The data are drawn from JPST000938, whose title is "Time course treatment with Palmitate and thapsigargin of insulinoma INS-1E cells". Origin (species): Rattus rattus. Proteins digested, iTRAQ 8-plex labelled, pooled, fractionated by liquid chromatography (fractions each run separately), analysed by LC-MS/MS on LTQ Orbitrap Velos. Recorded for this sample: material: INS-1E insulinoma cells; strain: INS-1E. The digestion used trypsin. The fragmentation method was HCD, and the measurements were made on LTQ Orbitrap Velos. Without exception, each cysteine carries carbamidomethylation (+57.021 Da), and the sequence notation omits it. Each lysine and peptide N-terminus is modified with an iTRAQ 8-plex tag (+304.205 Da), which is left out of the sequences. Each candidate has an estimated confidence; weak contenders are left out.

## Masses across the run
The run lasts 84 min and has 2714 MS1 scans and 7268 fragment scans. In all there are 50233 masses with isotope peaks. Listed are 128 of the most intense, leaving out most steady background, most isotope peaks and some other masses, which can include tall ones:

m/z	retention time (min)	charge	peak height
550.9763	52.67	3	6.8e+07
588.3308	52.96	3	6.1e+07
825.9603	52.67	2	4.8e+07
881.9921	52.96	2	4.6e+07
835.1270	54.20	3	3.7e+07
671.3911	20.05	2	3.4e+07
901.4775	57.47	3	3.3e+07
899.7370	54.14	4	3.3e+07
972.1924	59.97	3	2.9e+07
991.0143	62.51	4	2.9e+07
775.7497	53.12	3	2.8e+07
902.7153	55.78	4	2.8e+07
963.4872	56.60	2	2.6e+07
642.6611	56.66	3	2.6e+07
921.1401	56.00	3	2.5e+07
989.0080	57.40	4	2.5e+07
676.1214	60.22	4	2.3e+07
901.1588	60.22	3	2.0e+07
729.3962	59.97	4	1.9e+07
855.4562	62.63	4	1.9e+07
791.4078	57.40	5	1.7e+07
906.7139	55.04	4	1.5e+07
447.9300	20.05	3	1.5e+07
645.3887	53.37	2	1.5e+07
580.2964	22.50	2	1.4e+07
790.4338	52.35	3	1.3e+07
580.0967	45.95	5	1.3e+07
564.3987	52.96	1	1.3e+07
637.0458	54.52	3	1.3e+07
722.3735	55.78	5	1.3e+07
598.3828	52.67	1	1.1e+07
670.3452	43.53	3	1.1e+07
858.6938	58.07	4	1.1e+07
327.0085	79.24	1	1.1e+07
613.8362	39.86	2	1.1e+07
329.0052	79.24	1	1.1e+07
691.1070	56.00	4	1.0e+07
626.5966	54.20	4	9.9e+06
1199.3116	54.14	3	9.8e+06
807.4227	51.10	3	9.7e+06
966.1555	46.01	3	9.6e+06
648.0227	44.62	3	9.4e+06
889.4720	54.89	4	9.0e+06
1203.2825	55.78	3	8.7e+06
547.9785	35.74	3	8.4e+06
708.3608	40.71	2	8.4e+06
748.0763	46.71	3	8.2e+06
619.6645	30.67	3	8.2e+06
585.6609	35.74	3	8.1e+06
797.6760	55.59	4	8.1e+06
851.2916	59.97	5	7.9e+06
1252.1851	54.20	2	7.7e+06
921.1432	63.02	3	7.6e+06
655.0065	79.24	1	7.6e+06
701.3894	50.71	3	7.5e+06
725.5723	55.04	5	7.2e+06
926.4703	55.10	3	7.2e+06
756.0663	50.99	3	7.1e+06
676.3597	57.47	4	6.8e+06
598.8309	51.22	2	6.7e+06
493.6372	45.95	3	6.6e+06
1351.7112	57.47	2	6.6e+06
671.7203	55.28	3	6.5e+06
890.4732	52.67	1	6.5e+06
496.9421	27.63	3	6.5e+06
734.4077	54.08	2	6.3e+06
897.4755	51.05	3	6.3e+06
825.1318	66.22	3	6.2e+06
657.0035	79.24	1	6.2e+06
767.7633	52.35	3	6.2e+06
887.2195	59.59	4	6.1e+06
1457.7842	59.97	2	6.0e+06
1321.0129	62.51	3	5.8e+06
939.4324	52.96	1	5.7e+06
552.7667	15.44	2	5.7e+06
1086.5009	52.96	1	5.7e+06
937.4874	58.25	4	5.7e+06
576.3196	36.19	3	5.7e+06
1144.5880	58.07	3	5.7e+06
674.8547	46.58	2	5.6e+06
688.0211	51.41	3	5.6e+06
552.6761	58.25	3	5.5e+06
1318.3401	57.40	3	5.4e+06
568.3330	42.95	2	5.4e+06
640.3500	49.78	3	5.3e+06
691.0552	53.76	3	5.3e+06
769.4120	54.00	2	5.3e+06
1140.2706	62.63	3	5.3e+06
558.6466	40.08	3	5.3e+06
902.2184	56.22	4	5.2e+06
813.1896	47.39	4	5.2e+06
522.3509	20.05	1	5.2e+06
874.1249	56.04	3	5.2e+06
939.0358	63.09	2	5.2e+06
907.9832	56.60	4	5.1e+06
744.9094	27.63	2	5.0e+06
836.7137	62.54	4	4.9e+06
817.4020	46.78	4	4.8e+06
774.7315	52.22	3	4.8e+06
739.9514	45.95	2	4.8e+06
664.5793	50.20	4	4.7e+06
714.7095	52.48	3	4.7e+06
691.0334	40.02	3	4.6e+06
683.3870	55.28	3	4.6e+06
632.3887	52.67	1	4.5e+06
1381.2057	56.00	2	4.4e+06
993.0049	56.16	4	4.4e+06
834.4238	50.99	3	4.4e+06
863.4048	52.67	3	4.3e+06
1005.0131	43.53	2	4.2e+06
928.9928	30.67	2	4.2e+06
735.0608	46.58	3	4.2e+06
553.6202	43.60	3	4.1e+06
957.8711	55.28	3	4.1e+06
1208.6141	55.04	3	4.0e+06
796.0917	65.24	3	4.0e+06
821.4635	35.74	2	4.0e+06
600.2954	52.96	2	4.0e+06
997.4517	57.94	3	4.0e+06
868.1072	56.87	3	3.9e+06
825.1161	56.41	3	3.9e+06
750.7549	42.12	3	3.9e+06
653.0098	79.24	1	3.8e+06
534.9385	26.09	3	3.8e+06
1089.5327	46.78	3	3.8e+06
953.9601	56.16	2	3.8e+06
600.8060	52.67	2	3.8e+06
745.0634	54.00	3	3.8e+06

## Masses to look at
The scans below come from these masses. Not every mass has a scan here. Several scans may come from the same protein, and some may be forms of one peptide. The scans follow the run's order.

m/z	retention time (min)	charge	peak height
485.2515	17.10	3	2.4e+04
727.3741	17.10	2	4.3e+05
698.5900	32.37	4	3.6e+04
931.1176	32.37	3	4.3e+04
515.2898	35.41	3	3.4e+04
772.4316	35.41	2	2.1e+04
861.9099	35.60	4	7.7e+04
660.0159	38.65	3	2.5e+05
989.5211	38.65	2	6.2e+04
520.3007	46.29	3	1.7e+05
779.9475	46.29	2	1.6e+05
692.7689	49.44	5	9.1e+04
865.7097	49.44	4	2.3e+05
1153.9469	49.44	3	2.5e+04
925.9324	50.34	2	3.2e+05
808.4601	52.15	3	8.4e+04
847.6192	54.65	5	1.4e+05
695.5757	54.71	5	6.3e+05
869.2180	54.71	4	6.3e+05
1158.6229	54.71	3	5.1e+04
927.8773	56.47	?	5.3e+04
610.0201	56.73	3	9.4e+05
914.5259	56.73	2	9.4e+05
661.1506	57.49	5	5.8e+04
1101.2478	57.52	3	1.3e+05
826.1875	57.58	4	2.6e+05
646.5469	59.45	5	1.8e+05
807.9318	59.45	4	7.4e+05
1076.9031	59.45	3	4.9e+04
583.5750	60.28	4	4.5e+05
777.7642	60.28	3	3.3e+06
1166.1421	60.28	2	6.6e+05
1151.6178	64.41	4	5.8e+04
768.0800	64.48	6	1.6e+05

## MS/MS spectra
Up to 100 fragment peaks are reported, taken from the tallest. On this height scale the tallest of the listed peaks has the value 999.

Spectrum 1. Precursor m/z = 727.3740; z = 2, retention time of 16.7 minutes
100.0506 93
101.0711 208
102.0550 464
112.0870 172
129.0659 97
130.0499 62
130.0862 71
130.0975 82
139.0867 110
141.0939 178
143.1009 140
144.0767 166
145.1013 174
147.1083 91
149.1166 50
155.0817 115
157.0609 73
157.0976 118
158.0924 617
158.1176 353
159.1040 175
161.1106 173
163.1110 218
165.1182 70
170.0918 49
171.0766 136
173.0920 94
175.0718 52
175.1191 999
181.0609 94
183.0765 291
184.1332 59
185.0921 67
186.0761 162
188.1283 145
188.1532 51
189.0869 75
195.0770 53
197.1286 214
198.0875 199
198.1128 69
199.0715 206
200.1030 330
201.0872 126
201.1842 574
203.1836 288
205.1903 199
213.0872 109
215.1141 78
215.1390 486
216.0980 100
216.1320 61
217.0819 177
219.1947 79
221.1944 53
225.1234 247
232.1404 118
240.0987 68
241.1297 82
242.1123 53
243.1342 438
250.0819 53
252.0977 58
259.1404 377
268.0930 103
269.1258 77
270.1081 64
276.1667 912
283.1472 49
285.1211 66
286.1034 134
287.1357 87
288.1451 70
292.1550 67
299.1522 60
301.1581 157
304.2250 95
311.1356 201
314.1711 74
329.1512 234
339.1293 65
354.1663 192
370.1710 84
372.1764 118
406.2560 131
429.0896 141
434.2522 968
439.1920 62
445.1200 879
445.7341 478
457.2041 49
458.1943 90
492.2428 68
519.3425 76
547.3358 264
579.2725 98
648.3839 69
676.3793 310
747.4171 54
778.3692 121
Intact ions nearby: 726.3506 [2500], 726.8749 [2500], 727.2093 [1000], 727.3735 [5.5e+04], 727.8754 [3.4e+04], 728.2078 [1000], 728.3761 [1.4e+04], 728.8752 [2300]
Assignments:
175.1191	y1+
276.1667	y2+
492.2428	y4+
579.2725	y5+
354.1663	y6++
778.3692	y7+
434.2522	b1+
547.3358	b2+
676.3793	b3+
747.4171	b4+
158.0924	y1-NH3+
259.1404	y2-NH3+
406.2560	a1+
519.3425	a2+
648.3839	a3+
269.1258	int(AQS-H2O)
287.1357	int(AQS)
314.1711	int(LEA)
101.0711	Q immonium
102.0550	E immonium
112.0870	R-NH3 immonium
Peptide call: ELEAQSSETR
Probability: 99%
Not ruled out: none found

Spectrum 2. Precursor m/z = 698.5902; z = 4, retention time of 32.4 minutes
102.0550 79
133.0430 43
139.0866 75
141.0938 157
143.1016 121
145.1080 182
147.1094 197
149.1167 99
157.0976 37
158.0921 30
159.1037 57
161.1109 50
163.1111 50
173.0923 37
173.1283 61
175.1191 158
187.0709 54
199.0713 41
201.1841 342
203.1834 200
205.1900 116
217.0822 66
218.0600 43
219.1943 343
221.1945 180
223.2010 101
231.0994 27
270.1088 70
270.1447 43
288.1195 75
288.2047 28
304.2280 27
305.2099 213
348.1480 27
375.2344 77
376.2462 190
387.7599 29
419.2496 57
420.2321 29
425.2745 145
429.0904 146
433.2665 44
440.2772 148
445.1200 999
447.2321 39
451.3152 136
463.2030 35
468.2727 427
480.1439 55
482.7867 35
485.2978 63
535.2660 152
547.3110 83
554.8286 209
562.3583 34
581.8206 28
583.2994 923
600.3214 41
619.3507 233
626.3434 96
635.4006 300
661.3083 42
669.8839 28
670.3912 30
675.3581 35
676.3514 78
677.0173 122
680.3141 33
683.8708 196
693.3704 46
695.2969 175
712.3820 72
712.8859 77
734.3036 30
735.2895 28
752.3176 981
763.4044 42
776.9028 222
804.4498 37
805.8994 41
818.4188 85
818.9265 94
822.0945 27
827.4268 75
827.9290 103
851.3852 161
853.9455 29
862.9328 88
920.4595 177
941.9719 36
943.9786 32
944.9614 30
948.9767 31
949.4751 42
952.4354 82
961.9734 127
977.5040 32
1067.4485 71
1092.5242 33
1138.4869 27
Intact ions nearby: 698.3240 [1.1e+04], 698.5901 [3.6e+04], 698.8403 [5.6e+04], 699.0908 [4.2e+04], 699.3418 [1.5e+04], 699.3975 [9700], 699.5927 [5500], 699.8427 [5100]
Assignments:
175.1191	y1+
288.2047	y2+
375.2344	y3+
535.2660	y4+
695.2969	y5+
348.1480	y5++
752.3176	y6+
851.3852	y7+
952.4354	y8+
1067.4485	y9+
1138.4869	y10+
376.2462	b1+
433.2665	b2+
547.3110	b3+
676.3514	b4+
554.8286	b5++
619.3507	b6++
683.8708	b7++
712.3820	b8++
776.9028	b9++
827.4268	b10++
862.9328	b11++
920.4595	b12++
158.0921	y1-NH3+
734.3036	y6-H2O+
735.2895	y6-NH3+
675.3581	b7-NH3++
818.4188	b10-H2O++
818.9265	b10-NH3++
853.9455	b11-H2O++
961.9734	b13-H2O++
270.1088	int(GET-H2O)
288.1195	int(GET)
102.0550	E immonium
133.0430	C(cam) immonium
305.2099	intact tag
712.8859	b8++ iso1
827.9290	b10++ iso1
Peptide call: AGNEKEEGETADTVGCCSLR
Probability: 99%
Not ruled out: none found

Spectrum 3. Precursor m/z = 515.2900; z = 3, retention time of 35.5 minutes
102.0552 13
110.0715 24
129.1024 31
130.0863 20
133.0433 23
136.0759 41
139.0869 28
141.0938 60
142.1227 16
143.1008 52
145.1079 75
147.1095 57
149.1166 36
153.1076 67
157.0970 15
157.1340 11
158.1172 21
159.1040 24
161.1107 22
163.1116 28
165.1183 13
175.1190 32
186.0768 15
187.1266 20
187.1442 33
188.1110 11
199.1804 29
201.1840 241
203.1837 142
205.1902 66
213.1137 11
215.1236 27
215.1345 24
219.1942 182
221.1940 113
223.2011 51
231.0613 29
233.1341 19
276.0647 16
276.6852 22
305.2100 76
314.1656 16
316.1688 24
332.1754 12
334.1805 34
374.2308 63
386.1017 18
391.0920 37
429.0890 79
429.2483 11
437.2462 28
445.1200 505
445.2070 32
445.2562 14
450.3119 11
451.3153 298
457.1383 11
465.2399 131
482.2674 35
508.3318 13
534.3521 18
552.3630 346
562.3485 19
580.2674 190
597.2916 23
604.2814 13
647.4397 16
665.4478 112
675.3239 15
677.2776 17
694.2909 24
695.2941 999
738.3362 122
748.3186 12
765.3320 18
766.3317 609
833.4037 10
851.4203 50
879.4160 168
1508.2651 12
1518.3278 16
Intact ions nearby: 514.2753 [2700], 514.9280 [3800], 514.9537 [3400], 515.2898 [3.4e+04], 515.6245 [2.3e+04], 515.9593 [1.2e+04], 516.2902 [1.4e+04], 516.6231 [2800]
Assignments:
451.3153	y1+
552.3630	y2+
276.6852	y2++
665.4478	y3+
465.2399	b1+
580.2674	b2+
695.2941	b3+
766.3317	b4+
879.4160	b5+
534.3521	y2-H2O+
647.4397	y3-H2O+
677.2776	b3-H2O+
748.3186	b4-H2O+
437.2462	a1+
738.3362	a4+
851.4203	a5+
187.1442	int(IT-CO)
215.1345	int(IT)
231.0613	int(DD)
133.0433	C(cam) immonium
305.2100	intact tag
Peptide call: CDDAIITK
Probability: 99%
Not ruled out: none found

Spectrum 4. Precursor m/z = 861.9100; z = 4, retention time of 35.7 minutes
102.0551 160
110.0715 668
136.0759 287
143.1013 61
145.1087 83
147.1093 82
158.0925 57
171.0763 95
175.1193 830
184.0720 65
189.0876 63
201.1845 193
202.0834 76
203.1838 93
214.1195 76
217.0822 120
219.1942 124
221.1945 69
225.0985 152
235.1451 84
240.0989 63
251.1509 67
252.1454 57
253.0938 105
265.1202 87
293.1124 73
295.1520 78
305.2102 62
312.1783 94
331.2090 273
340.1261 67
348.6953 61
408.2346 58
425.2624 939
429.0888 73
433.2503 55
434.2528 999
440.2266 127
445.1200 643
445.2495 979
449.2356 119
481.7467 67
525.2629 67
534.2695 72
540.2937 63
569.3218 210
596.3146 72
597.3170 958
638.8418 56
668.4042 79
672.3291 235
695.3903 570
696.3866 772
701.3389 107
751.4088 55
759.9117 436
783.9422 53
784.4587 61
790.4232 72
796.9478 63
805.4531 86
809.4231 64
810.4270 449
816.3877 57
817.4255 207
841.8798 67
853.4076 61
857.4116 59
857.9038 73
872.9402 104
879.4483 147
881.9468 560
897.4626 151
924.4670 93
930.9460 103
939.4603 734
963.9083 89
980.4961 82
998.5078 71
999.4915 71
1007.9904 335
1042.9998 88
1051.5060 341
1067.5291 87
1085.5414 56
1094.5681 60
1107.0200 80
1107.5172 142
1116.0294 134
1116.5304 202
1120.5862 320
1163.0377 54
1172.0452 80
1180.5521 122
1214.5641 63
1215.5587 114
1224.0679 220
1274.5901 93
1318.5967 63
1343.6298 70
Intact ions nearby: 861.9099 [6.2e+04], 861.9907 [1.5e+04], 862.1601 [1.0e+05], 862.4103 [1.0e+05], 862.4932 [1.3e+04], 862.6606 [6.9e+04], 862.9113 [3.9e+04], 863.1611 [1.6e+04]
Assignments:
175.1193	y1+
312.1783	y2+
425.2624	y3+
540.2937	y4+
924.4670	y7+
1120.5862	y9+
638.8418	y10++
695.3903	y11++
759.9117	y12++
817.4255	y13++
881.9468	y14++
939.4603	y15++
1007.9904	y16++
672.3291	y16+++
1051.5060	y17++
701.3389	y17+++
1116.0294	y18++
1180.5521	y19++
1224.0679	y20++
1274.5901	y21++
434.2528	b1+
597.3170	b2+
696.3866	b3+
810.4270	b4+
897.4626	b5+
998.5078	b6+
1085.5414	b7+
1343.6298	b9+
841.8798	b12++
963.9083	b14++
1163.0377	b17++
158.0925	y1-NH3+
295.1520	y2-NH3+
408.2346	y3-NH3+
872.9402	y14-H2O++
930.9460	y15-NH3++
1042.9998	y17-NH3++
1107.0200	y18-H2O++
1107.5172	y18-NH3++
1172.0452	y19-NH3++
1215.5587	y20-NH3++
879.4483	b5-H2O+
980.4961	b6-H2O+
1067.5291	b7-H2O+
569.3218	a2+
857.4116	parent-H2O++++
171.0763	int(ST-H2O)
184.0720	int(NS-H2O)
189.0876	int(ST)
202.0834	int(NS)
214.1195	int(VN)
217.0822	int(SE)
225.0985	int(SH)
251.1509	int(LH)
253.0938	int(HD)
340.1261	int(SHD)
102.0551	E immonium
110.0715	H immonium
136.0759	Y immonium
305.2102	intact tag
1116.5304	y18++ iso1
Peptide call: EYVNSTSEESHDEDEIRPVQQQDLHR
Probability: 99%
Not ruled out: none found

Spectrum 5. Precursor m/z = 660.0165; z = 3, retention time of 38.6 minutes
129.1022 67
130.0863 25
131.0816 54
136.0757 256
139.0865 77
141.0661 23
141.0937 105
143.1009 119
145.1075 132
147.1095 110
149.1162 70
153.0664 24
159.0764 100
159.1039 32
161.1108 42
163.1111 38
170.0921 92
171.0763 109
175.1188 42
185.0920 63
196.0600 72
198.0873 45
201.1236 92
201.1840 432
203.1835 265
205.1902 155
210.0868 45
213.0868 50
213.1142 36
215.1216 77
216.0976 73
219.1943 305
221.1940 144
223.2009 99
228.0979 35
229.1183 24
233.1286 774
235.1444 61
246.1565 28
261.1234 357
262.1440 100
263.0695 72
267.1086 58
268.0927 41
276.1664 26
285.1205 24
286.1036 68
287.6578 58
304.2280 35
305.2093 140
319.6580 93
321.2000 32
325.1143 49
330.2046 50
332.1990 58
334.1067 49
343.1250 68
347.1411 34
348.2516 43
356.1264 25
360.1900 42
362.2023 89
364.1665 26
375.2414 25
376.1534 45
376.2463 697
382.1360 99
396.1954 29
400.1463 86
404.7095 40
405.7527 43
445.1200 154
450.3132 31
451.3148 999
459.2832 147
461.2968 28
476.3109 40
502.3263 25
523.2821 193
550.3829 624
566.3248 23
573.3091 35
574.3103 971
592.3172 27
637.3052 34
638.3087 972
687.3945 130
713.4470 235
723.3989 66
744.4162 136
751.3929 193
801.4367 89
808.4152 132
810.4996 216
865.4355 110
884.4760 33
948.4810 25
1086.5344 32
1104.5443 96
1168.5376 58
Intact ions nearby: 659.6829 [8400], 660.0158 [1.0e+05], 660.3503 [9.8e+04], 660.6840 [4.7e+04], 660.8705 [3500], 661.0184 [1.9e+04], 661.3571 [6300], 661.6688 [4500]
Assignments:
451.3148	y1+
550.3829	y2+
713.4470	y3+
810.4996	y4+
405.7527	y4++
376.2463	b1+
523.2821	b2+
638.3087	b3+
751.3929	b4+
808.4152	b5+
865.4355	b6+
1168.5376	b9+
459.2832	b2-CH4SO+
574.3103	b3-CH4SO+
687.3945	b4-CH4SO+
744.4162	b5-CH4SO+
801.4367	b6-CH4SO+
1104.5443	b9-CH4SO+
348.2516	a1+
723.3989	a4+
198.0873	int(GGT-H2O)
216.0976	int(GGT)
360.1900	int(PYV)
376.1534	int(M[+15.9949]DI)
136.0757	Y immonium
305.2093	intact tag
Peptide call: AM[+15.9949]DIGGTSDPYVK
Probability: 99%
Not ruled out: none found

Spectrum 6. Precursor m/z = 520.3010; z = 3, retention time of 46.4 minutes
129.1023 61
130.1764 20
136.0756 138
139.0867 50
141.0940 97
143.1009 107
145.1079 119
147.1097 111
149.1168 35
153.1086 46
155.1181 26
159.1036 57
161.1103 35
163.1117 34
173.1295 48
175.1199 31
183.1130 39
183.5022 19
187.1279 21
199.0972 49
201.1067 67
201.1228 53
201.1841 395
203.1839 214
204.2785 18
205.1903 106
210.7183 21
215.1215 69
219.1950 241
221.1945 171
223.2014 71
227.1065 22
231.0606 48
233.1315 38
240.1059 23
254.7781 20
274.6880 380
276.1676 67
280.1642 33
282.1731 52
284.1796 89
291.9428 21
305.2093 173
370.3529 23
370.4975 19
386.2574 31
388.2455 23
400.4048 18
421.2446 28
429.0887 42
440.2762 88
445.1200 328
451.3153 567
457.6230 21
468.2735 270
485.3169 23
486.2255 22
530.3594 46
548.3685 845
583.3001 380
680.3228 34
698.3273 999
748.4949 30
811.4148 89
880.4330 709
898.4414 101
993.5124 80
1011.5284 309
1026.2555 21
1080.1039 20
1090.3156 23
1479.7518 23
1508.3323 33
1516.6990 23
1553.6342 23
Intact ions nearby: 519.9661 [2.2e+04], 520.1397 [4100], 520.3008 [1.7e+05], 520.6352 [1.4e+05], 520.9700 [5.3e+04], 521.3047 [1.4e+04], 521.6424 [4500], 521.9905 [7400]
Assignments:
451.3153	y1+
548.3685	y2+
274.6880	y2++
468.2735	b1+
583.3001	b2+
698.3273	b3+
811.4148	b4+
898.4414	b5+
1011.5284	b6+
530.3594	y2-H2O+
680.3228	b3-H2O+
880.4330	b5-H2O+
993.5124	b6-H2O+
440.2762	a1+
173.1295	int(IS-CO)
183.1130	int(IS-H2O)
201.1228	int(IS)
231.0606	int(DD)
136.0756	Y immonium
305.2093	intact tag
Peptide call: YDDISLPK
Probability: 99%
Not ruled out: none found

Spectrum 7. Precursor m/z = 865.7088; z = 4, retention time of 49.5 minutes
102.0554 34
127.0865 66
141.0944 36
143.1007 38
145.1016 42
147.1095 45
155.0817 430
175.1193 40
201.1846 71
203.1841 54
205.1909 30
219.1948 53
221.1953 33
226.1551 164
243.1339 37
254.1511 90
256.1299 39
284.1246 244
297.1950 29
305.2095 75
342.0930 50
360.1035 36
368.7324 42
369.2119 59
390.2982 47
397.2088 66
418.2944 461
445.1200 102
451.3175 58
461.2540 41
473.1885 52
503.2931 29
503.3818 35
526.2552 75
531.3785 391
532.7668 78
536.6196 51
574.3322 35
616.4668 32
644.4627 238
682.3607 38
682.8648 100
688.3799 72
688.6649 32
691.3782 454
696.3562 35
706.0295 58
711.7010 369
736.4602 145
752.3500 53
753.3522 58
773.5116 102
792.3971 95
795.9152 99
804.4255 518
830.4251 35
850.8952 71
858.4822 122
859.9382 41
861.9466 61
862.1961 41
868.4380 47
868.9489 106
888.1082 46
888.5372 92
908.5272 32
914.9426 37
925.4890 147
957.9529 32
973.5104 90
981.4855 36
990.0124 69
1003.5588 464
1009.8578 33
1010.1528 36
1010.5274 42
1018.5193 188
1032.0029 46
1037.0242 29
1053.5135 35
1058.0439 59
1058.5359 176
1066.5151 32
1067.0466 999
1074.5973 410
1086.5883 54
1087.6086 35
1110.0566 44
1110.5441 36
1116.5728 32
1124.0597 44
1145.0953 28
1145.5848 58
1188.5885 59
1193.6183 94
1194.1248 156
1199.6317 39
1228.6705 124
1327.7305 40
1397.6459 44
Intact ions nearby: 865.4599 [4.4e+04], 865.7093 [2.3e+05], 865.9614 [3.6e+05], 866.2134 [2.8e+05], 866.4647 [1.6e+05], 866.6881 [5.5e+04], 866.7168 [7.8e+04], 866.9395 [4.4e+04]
Assignments:
451.3175	y1+
736.4602	y3+
368.7324	y3++
691.3782	y9++
461.2540	y9+++
804.4255	y11++
536.6196	y11+++
868.9489	y12++
925.4890	y13++
990.0124	y14++
1018.5193	y15++
1067.0466	y16++
711.7010	y16+++
1116.5728	y17++
1145.0953	y18++
1193.6183	y19++
418.2944	b1+
531.3785	b2+
644.4627	b3+
773.5116	b4+
888.5372	b5+
1003.5588	b6+
1074.5973	b7+
1228.6705	b9+
1327.7305	b10+
682.8648	y9-NH3++
795.9152	y11-NH3++
859.9382	y12-H2O++
1058.0439	y16-H2O++
1058.5359	y16-NH3++
390.2982	a1+
503.3818	a2+
616.4668	a3+
127.0865	int(PG-CO)
155.0817	int(PG)
243.1339	int(LE)
254.1511	int(PGV)
284.1246	int(DAP)
342.0930	int(EDD-H2O)
360.1035	int(EDD)
397.2088	int(PGEI)
473.1885	int(LEDD)
526.2552	int(PGEIE)
102.0554	E immonium
305.2095	intact tag
1145.5848	y18++ iso1
1194.1248	y19++ iso1
Peptide call: ILLEDDAPGVPGEIEPEPGYRGDREK
Probability: 99%
Not ruled out: none found

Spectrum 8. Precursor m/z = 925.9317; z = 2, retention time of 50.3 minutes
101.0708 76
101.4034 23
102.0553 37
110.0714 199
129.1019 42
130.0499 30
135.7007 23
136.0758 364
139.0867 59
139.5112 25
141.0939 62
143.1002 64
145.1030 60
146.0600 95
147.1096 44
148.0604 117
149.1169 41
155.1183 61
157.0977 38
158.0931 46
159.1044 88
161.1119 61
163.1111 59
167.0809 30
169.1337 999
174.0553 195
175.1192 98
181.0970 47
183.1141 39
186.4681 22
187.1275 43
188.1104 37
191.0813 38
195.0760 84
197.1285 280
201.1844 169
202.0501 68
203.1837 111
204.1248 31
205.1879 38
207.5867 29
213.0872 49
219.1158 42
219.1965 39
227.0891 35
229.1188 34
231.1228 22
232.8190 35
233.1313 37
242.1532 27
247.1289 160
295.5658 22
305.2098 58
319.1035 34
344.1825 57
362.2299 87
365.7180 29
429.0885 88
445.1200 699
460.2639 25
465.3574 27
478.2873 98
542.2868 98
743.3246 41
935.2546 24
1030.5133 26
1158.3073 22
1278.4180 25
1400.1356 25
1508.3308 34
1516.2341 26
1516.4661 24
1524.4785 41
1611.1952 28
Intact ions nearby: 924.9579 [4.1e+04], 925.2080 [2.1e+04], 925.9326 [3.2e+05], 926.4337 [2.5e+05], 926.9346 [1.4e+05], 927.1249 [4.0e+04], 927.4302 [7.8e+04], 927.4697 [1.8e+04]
Assignments: -
Peptide call: unassigned

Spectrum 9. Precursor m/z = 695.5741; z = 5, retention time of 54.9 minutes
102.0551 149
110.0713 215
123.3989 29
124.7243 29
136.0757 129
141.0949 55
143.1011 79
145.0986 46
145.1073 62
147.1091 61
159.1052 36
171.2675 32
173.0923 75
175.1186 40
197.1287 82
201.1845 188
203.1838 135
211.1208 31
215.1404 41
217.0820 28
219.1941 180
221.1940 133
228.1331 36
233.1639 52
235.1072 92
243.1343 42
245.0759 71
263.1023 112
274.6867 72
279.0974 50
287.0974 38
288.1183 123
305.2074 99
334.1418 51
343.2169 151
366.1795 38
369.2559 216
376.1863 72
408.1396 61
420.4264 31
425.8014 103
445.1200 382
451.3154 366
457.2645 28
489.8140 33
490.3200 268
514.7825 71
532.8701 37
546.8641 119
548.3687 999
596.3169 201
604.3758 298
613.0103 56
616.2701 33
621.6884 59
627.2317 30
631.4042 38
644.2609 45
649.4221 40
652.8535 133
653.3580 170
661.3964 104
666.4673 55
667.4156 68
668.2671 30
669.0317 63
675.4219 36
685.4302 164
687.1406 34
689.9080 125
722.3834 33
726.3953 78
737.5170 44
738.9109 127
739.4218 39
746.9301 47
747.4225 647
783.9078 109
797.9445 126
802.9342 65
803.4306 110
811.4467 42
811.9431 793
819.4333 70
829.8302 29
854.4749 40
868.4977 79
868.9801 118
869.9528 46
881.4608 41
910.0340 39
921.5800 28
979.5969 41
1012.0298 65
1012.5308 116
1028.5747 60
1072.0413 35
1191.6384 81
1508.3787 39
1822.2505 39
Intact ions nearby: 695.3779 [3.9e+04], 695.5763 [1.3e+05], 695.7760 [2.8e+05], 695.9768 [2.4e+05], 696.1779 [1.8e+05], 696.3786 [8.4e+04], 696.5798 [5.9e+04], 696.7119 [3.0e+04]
Assignments:
451.3154	y1+
548.3687	y2+
274.6867	y2++
685.4302	y3+
343.2169	y3++
457.2645	y5++
1028.5747	y6+
514.7825	y6++
1191.6384	y7+
596.3169	y7++
652.8535	y8++
726.3953	y9++
783.9078	y10++
819.4333	y11++
869.9528	y12++
737.5170	b1+
369.2559	b1++
425.8014	b2++
490.3200	b3++
546.8641	b4++
604.3758	b5++
661.3964	b6++
689.9080	b7++
747.4225	b8++
811.9431	b9++
868.4977	b10++
1012.0298	b13++
667.4156	y3-H2O+
738.9109	b8-NH3++
802.9342	b9-H2O++
803.4306	b9-NH3++
145.0986	int(TA-CO)
173.0923	int(TA)
197.1287	int(LT-H2O)
215.1404	int(LT)
217.0820	int(DE-CO)
235.1072	int(DF-CO)
243.1343	int(IE)
245.0759	int(DE)
263.1023	int(DF)
279.0974	int(YD)
287.0974	int(DNG)
288.1183	int(TAD)
334.1418	int(ADF)
366.1795	int(EVH)
376.1863	int(DFL)
408.1396	int(YDE)
102.0551	E immonium
110.0713	H immonium
136.0757	Y immonium
305.2074	intact tag
653.3580	y8++ iso1
739.4218	b8-NH3++ iso1
1012.5308	b13++ iso1
Peptide call: KIEIDNGDELTADFLYDEVHPK
Probability: 99%
Not ruled out: none found

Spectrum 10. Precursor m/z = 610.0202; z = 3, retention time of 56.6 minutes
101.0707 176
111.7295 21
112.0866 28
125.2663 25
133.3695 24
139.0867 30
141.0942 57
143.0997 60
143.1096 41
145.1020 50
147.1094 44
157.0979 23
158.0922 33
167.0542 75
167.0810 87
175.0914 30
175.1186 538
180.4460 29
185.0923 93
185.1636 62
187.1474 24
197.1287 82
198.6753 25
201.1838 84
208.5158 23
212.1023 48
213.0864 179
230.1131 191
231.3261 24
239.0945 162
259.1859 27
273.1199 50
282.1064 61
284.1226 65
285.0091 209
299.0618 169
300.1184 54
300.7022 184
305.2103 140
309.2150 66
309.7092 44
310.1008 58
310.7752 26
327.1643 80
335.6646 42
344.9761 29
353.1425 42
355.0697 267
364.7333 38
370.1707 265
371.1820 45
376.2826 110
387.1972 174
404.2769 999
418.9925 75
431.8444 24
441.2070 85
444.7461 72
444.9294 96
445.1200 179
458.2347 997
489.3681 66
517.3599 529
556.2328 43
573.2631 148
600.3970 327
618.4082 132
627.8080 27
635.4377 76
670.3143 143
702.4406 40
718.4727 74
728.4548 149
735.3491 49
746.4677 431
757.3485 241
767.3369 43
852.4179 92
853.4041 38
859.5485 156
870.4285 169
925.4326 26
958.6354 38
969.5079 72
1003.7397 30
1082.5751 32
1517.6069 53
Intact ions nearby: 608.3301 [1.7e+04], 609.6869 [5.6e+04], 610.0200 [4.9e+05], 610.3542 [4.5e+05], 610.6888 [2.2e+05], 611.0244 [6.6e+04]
Assignments:
175.1186	y1+
387.1972	y3+
458.2347	y4+
573.2631	y5+
670.3143	y6+
335.6646	y6++
757.3485	y7+
870.4285	y8+
969.5079	y9+
1082.5751	y10+
404.2769	b1+
517.3599	b2+
618.4082	b3+
746.4677	b4+
859.5485	b5+
958.6354	b6+
158.0922	y1-NH3+
273.1199	y2-NH3+
370.1707	y3-NH3+
185.0923	y3-H2O++
441.2070	y4-NH3+
556.2328	y5-NH3+
852.4179	y8-H2O+
853.4041	y8-NH3+
600.3970	b3-H2O+
728.4548	b4-H2O+
376.2826	a1+
489.3681	a2+
718.4727	a4+
212.1023	int(TQ-H2O)
213.0864	int(PD)
230.1131	int(TQ)
282.1064	int(SPD-H2O)
284.1226	int(PDA)
300.1184	int(SPD)
101.0707	Q immonium
112.0866	R-NH3 immonium
305.2103	intact tag
Peptide call: VLTQLVLSPDAPDR
Probability: 99%
Not ruled out: none found

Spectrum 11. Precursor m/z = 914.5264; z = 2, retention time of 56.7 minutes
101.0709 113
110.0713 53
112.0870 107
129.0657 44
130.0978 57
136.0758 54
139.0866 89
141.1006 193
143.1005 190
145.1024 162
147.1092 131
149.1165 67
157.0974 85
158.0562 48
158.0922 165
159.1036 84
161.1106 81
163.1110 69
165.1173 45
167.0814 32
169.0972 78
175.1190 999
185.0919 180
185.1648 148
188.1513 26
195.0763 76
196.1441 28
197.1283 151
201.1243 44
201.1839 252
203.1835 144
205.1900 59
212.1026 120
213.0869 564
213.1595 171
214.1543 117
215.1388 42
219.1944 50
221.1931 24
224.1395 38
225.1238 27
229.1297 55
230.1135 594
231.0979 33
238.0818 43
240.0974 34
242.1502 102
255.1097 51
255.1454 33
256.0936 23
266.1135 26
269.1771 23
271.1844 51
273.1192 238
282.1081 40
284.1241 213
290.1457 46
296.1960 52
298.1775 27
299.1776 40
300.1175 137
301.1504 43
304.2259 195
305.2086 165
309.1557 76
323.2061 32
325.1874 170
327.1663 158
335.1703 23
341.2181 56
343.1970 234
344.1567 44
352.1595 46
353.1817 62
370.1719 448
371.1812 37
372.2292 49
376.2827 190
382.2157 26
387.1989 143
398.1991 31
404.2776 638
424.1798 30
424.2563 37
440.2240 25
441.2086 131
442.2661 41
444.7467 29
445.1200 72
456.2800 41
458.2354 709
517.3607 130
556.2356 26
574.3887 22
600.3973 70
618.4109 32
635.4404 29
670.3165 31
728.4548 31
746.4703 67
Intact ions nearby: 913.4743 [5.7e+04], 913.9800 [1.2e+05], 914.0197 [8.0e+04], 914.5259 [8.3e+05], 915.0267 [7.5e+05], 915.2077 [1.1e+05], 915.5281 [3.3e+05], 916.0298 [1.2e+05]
Same neutral mass as scan 10, in a different charge state and at about the same time. The peaks in common include scan 10's b1+, b2+, b3+, b4+, y1+, y3+, y4+ and y6+.
Assignments:
175.1190	y1+
290.1457	y2+
387.1989	y3+
458.2354	y4+
670.3165	y6+
404.2776	b1+
517.3607	b2+
618.4109	b3+
746.4703	b4+
158.0922	y1-NH3+
273.1192	y2-NH3+
370.1719	y3-NH3+
440.2240	y4-H2O+
441.2086	y4-NH3+
556.2356	y5-NH3+
600.3973	b3-H2O+
728.4548	b4-H2O+
376.2827	a1+
282.1081	int(SPD-H2O)
284.1241	int(PDA)
298.1775	int(LSP)
300.1175	int(SPD)
325.1874	int(LTQ-H2O)
341.2181	int(QLV)
343.1970	int(LTQ)
442.2661	int(TQLV)
456.2800	int(LTQL)
101.0709	Q immonium
112.0870	R-NH3 immonium
305.2086	intact tag
371.1812	y3-NH3+ iso1
Peptide call: VLTQLVLSPDAPDR
Probability: 99%
Not ruled out: none found

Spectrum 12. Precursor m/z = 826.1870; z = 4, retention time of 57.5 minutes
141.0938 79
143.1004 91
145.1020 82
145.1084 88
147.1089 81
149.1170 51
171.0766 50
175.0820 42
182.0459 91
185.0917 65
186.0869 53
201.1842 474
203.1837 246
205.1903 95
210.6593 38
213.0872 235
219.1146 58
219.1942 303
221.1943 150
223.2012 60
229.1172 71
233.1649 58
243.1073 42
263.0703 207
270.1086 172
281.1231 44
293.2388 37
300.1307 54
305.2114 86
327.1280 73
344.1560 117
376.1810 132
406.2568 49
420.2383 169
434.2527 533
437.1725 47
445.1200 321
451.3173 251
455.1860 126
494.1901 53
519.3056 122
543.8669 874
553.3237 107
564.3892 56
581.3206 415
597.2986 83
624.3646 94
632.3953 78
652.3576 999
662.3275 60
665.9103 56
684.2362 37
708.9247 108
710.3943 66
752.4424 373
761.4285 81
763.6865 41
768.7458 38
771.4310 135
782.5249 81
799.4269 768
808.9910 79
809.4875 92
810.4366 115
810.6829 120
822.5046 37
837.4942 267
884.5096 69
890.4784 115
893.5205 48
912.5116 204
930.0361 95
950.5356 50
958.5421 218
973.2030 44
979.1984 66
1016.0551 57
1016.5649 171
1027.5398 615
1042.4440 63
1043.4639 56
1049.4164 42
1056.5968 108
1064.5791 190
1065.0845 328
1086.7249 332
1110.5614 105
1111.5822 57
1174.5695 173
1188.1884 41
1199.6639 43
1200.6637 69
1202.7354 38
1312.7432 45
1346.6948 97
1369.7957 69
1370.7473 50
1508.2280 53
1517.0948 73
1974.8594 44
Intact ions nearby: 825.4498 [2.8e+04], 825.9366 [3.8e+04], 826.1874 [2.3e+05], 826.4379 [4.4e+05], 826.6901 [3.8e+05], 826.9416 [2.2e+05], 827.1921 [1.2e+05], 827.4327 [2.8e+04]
Assignments:
451.3173	y1+
1086.7249	y7+
543.8669	y7++
708.9247	y10++
752.4424	y11++
837.4942	y13++
930.0361	y15++
958.5421	y16++
1016.0551	y17++
1064.5791	y18++
434.2527	b1+
581.3206	b2+
652.3576	b3+
799.4269	b4+
912.5116	b5+
1027.5398	b6+
1174.5695	b7+
1110.5614	b7-CH4SO+
406.2568	a1+
553.3237	a2+
624.3646	a3+
771.4310	a4+
884.5096	a5+
185.0917	int(PD-CO)
186.0869	int(GQ)
213.0872	int(PD)
219.1146	int(FA)
229.1172	int(LD)
243.1073	int(GGQ)
263.0703	int(DM[+15.9949])
270.1086	int(PDG)
300.1307	int(GGQG)
327.1280	int(PDGG)
376.1810	int(FLD)
455.1860	int(PDGGQ)
305.2114	intact tag
1065.0845	y18++ iso1
1111.5822	b7-CH4SO+ iso1
Peptide call: EFAFLDM[+15.9949]PDGGQGISSQDGPLRVLK
Probability: 99%
Not ruled out: none found

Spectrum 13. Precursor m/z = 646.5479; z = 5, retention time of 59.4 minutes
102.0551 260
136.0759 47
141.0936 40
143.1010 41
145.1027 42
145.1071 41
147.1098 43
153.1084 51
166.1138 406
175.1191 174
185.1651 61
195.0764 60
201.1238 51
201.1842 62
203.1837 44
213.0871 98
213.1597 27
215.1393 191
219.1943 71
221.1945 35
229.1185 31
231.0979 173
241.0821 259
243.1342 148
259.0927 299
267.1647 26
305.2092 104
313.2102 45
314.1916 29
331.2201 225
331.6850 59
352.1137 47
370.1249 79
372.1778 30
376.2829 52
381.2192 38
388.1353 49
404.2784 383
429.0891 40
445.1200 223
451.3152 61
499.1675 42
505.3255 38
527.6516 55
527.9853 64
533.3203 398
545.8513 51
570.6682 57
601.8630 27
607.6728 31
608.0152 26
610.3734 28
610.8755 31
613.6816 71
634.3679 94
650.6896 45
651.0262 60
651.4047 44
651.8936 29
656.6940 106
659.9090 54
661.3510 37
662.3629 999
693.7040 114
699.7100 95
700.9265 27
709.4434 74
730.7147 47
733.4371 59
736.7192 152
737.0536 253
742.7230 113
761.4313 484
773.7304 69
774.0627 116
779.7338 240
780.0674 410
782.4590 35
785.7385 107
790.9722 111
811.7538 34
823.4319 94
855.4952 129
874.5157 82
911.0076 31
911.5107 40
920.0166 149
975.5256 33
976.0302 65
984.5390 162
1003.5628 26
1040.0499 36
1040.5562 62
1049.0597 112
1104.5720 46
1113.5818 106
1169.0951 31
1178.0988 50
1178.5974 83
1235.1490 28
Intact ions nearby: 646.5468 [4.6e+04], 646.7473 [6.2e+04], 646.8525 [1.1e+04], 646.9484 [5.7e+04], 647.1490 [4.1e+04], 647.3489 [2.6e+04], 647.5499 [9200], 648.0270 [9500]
Assignments:
175.1191	y1+
331.2201	y2+
166.1138	y2++
545.8513	y6++
610.3734	y7++
659.9090	y8++
709.4434	y9++
790.9722	y10++
527.6516	y10+++
855.4952	y11++
570.6682	y11+++
920.0166	y12++
613.6816	y12+++
984.5390	y13++
656.6940	y13+++
1049.0597	y14++
699.7100	y14+++
1113.5818	y15++
742.7230	y15+++
1178.0988	y16++
785.7385	y16+++
823.4319	y17+++
404.2784	b1+
533.3203	b2+
662.3629	b3+
761.4313	b4+
874.5157	b5+
1003.5628	b6+
313.2102	y2-H2O+
314.1916	y2-NH3+
601.8630	y7-NH3++
700.9265	y9-NH3++
782.4590	y10-NH3++
911.0076	y12-H2O++
911.5107	y12-NH3++
975.5256	y13-H2O++
976.0302	y13-NH3++
1040.0499	y14-H2O++
1040.5562	y14-NH3++
1104.5720	y15-H2O++
1169.0951	y16-H2O++
376.2829	a1+
505.3255	a2+
634.3679	a3+
733.4371	a4+
185.1651	int(VL-CO)
201.1238	int(EV-CO)
213.1597	int(VL)
215.1393	int(LE-CO)
229.1185	int(EV)
231.0979	int(EE-CO)
241.0821	int(EE-H2O)
243.1342	int(LE)
259.0927	int(EE)
370.1249	int(EEE-H2O)
372.1778	int(LEE)
388.1353	int(EEE)
102.0551	E immonium
136.0759	Y immonium
305.2092	intact tag
527.9853	y10+++ iso1
610.8755	y7++ iso1
1178.5974	y16++ iso1
Peptide call: VEEVLEEEEEEYVVEKVLDRR
Probability: 99%
Not ruled out: none found

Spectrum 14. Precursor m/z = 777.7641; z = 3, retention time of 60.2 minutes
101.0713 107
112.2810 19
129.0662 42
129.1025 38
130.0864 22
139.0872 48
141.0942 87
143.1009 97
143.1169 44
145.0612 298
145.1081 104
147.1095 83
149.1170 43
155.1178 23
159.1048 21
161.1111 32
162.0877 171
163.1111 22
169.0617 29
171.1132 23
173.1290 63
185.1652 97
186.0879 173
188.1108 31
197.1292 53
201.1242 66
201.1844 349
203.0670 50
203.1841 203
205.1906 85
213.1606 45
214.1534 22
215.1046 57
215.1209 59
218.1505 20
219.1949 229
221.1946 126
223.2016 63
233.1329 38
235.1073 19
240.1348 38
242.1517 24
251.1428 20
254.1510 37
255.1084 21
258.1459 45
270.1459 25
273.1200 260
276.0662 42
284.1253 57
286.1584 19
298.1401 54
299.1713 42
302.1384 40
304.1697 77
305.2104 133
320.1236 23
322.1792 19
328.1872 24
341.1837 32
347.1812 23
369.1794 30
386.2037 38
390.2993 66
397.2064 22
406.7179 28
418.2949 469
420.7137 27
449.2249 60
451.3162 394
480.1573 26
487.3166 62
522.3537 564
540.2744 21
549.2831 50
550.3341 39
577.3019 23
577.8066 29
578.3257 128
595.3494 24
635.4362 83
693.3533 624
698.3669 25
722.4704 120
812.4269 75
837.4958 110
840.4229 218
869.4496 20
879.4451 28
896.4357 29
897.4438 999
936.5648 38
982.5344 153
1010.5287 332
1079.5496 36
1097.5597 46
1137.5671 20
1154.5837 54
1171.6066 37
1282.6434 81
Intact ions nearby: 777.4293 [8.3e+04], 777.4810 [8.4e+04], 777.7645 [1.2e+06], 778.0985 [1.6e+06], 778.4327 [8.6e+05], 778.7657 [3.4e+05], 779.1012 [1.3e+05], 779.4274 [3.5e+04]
Assignments:
451.3162	y1+
522.3537	y2+
635.4362	y3+
722.4704	y4+
837.4958	y5+
936.5648	y6+
418.2949	b1+
578.3257	b2+
693.3533	b3+
840.4229	b4+
897.4438	b5+
1010.5287	b6+
1097.5597	b7+
1154.5837	b8+
1282.6434	b9+
1079.5496	b7-H2O+
390.2993	a1+
550.3341	a2+
812.4269	a4+
869.4496	a5+
982.5344	a6+
143.1169	int(GI-CO)
145.0612	int(SG)
171.1132	int(GI)
173.1290	int(IS-CO)
185.1652	int(LV-CO)
186.0879	int(GQ)
201.1242	int(IS)
203.0670	int(DS)
213.1606	int(LV)
214.1534	int(QL-CO)
215.1046	int(VD)
240.1348	int(GIS-H2O)
242.1517	int(QL)
255.1084	int(SGQ-H2O)
258.1459	int(GIS)
273.1200	int(SGQ)
276.0662	int(CD)
284.1253	int(VDS-H2O)
299.1713	int(GQL)
302.1384	int(VDS)
320.1236	int(DFG)
328.1872	int(LVD)
386.2037	int(ISGQ)
480.1573	int(CDFG)
101.0713	Q immonium
305.2104	intact tag
Peptide call: LCDFGISGQLVDSIAK
Probability: 99%
Not ruled out: none found

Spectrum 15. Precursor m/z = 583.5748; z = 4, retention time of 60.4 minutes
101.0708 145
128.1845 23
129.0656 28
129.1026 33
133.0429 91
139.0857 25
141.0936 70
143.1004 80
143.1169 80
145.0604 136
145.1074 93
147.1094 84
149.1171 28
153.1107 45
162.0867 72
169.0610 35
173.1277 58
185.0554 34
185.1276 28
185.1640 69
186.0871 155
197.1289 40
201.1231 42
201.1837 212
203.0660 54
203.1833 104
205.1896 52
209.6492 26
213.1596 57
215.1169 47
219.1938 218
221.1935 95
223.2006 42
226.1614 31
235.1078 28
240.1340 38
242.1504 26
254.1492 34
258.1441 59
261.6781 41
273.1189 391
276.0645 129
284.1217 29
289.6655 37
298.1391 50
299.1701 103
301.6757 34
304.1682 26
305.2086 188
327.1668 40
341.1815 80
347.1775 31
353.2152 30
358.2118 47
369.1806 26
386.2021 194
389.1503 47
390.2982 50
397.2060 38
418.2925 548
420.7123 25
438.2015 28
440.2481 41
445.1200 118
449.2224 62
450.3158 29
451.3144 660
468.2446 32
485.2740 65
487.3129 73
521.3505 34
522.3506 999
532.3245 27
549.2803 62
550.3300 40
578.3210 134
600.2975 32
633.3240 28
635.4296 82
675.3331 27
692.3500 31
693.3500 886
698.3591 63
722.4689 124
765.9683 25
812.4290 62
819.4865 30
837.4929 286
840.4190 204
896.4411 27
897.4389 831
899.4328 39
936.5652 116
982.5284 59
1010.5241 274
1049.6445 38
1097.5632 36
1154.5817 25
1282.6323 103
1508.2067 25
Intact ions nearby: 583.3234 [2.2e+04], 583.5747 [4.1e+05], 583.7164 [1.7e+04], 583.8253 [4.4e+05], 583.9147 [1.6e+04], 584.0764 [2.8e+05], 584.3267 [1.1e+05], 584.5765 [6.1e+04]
The same neutral mass as scan 14, at another charge and at about the same time. Recurring here: that scan's b8+, b9+, y1+, y2+, y3+, y4+, y5+ and y6+.
Assignments:
451.3144	y1+
226.1614	y1++
522.3506	y2+
261.6781	y2++
635.4296	y3+
722.4689	y4+
837.4929	y5+
936.5652	y6+
1049.6445	y7+
418.2925	b1+
578.3210	b2+
693.3500	b3+
840.4190	b4+
897.4389	b5+
1010.5241	b6+
1097.5632	b7+
1154.5817	b8+
1282.6323	b9+
819.4865	y5-H2O+
675.3331	b3-H2O+
390.2982	a1+
550.3300	a2+
812.4290	a4+
982.5284	a6+
145.0604	int(SG)
173.1277	int(IS-CO)
185.0554	int(DS-H2O)
185.1276	int(IA)
185.1640	int(LV-CO)
186.0871	int(GQ)
201.1231	int(IS)
203.0660	int(DS)
213.1596	int(LV)
240.1340	int(GIS-H2O)
242.1504	int(QL)
258.1441	int(GIS)
273.1189	int(SGQ)
276.0645	int(CD)
299.1701	int(GQL)
386.2021	int(ISGQ)
101.0708	Q immonium
133.0429	C(cam) immonium
305.2086	intact tag
Peptide call: LCDFGISGQLVDSIAK
Probability: 99%
Not ruled out: none found

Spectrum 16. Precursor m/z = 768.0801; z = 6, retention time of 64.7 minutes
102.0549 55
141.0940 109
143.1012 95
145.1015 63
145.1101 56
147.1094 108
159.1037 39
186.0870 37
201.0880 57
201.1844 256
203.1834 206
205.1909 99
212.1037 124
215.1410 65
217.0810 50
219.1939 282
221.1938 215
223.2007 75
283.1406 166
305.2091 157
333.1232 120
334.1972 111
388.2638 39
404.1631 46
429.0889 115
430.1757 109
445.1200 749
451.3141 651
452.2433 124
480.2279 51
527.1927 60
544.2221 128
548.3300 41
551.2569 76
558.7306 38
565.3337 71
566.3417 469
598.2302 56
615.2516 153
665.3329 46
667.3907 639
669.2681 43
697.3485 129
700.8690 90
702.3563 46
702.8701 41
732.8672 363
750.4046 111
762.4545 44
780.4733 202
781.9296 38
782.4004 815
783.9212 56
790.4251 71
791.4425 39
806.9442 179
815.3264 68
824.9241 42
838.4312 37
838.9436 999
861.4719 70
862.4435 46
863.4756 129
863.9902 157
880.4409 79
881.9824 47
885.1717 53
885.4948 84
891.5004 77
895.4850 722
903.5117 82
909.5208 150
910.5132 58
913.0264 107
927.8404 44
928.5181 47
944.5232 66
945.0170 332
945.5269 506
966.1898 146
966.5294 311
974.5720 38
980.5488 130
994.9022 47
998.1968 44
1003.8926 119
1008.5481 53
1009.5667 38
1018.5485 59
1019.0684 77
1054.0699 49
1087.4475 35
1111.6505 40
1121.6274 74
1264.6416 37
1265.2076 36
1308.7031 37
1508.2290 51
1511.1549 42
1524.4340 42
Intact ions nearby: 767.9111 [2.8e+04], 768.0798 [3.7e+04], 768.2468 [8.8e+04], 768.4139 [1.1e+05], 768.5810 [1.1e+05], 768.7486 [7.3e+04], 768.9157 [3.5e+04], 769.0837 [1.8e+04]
Assignments:
451.3141	y1+
566.3417	y2+
667.3907	y3+
334.1972	y3++
780.4733	y4+
909.5208	y5+
980.5488	y6+
452.2433	b1+
565.3337	b2+
880.4409	b5+
697.3485	b9++
732.8672	b10++
782.4004	b11++
838.9436	b12++
895.4850	b13++
945.0170	b14++
1018.5485	b15++
1054.0699	b16++
885.1717	b18+++
927.8404	b19+++
966.1898	b20+++
1003.8926	b21+++
548.3300	y2-H2O+
762.4545	y4-H2O+
891.5004	y5-H2O+
186.0870	int(AN)
201.0880	int(AE)
212.1037	int(PN)
215.1410	int(IT)
217.0810	int(TD)
283.1406	int(PNA)
333.1232	int(NAM[+15.9949])
404.1631	int(AM[+15.9949]NA)
430.1757	int(PNAM[+15.9949])
544.2221	int(PNAM[+15.9949]N)
615.2516	int(PNAM[+15.9949]NA)
790.4251	int(NKQD)
102.0549	E immonium
305.2091	intact tag
885.4948	b18+++ iso1
910.5132	y5+ iso1
945.5269	b14++ iso1
966.5294	b20+++ iso1
Peptide call: M[+15.9949]LAEDELRDAVLLVFANKQDLPNAM[+15.9949]NAAEITDK
Probability: 99%
Not ruled out: none found

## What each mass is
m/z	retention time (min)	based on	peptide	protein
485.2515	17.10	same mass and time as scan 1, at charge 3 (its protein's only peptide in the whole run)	ELEAQSSETR	Mybbp1a (rests on one peptide)
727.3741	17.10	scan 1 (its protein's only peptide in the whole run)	ELEAQSSETR	Mybbp1a (rests on one peptide)
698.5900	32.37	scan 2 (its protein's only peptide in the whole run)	AGNEKEEGETADTVGCCSLR	Top1 (rests on one peptide)
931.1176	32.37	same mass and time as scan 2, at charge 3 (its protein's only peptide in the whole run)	AGNEKEEGETADTVGCCSLR	Top1 (rests on one peptide)
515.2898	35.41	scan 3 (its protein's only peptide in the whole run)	CDDAIITK	Usp22 (rests on one peptide)
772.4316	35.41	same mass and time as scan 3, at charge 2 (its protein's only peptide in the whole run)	CDDAIITK	Usp22 (rests on one peptide)
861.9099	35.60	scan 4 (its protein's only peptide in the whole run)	EYVNSTSEESHDEDEIRPVQQQDLHR	Atad1 (rests on one peptide)
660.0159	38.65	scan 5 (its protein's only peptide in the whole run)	AM[+15.9949]DIGGTSDPYVK	Syt7 (rests on one peptide)
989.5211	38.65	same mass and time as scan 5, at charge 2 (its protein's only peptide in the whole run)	AM[+15.9949]DIGGTSDPYVK	Syt7 (rests on one peptide)
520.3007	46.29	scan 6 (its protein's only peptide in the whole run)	YDDISLPK	St7l (or a close relative) (rests on one peptide)
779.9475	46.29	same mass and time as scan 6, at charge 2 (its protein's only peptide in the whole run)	YDDISLPK	St7l (or a close relative) (rests on one peptide)
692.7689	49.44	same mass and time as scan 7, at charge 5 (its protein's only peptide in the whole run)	ILLEDDAPGVPGEIEPEPGYRGDREK	Chd3 (rests on one peptide)
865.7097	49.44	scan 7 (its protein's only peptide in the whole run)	ILLEDDAPGVPGEIEPEPGYRGDREK	Chd3 (rests on one peptide)
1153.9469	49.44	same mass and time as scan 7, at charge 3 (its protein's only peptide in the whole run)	ILLEDDAPGVPGEIEPEPGYRGDREK	Chd3 (rests on one peptide)
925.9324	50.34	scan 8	unknown	-
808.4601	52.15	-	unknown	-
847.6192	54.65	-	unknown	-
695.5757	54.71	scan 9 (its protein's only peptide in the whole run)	KIEIDNGDELTADFLYDEVHPK	Twf1 (rests on one peptide)
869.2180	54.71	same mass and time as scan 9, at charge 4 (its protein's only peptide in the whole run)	KIEIDNGDELTADFLYDEVHPK	Twf1 (rests on one peptide)
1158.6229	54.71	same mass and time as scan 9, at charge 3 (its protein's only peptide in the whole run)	KIEIDNGDELTADFLYDEVHPK	Twf1 (rests on one peptide)
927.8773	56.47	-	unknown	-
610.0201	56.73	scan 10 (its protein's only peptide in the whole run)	VLTQLVLSPDAPDR	Ctdp1 (rests on one peptide)
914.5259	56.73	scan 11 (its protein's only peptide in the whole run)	VLTQLVLSPDAPDR	Ctdp1 (rests on one peptide)
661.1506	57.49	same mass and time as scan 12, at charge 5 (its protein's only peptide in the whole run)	EFAFLDM[+15.9949]PDGGQGISSQDGPLRVLK	Gsdme (rests on one peptide)
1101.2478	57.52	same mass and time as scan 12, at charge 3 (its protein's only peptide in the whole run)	EFAFLDM[+15.9949]PDGGQGISSQDGPLRVLK	Gsdme (rests on one peptide)
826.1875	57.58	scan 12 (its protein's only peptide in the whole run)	EFAFLDM[+15.9949]PDGGQGISSQDGPLRVLK	Gsdme (rests on one peptide)
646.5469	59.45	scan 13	VEEVLEEEEEEYVVEKVLDRR	Cbx1
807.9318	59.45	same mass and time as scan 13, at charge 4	VEEVLEEEEEEYVVEKVLDRR	Cbx1
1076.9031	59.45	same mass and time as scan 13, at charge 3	VEEVLEEEEEEYVVEKVLDRR	Cbx1
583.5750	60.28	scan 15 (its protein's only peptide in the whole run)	LCDFGISGQLVDSIAK	Map2k4 (rests on one peptide)
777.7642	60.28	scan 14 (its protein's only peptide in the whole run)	LCDFGISGQLVDSIAK	Map2k4 (rests on one peptide)
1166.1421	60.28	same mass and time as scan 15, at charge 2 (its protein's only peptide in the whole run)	LCDFGISGQLVDSIAK	Map2k4 (rests on one peptide)
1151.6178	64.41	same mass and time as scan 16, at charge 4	M[+15.9949]LAEDELRDAVLLVFANKQDLPNAM[+15.9949]NAAEITDK	Arf1 (or a close relative)
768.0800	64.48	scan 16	M[+15.9949]LAEDELRDAVLLVFANKQDLPNAM[+15.9949]NAAEITDK	Arf1 (or a close relative)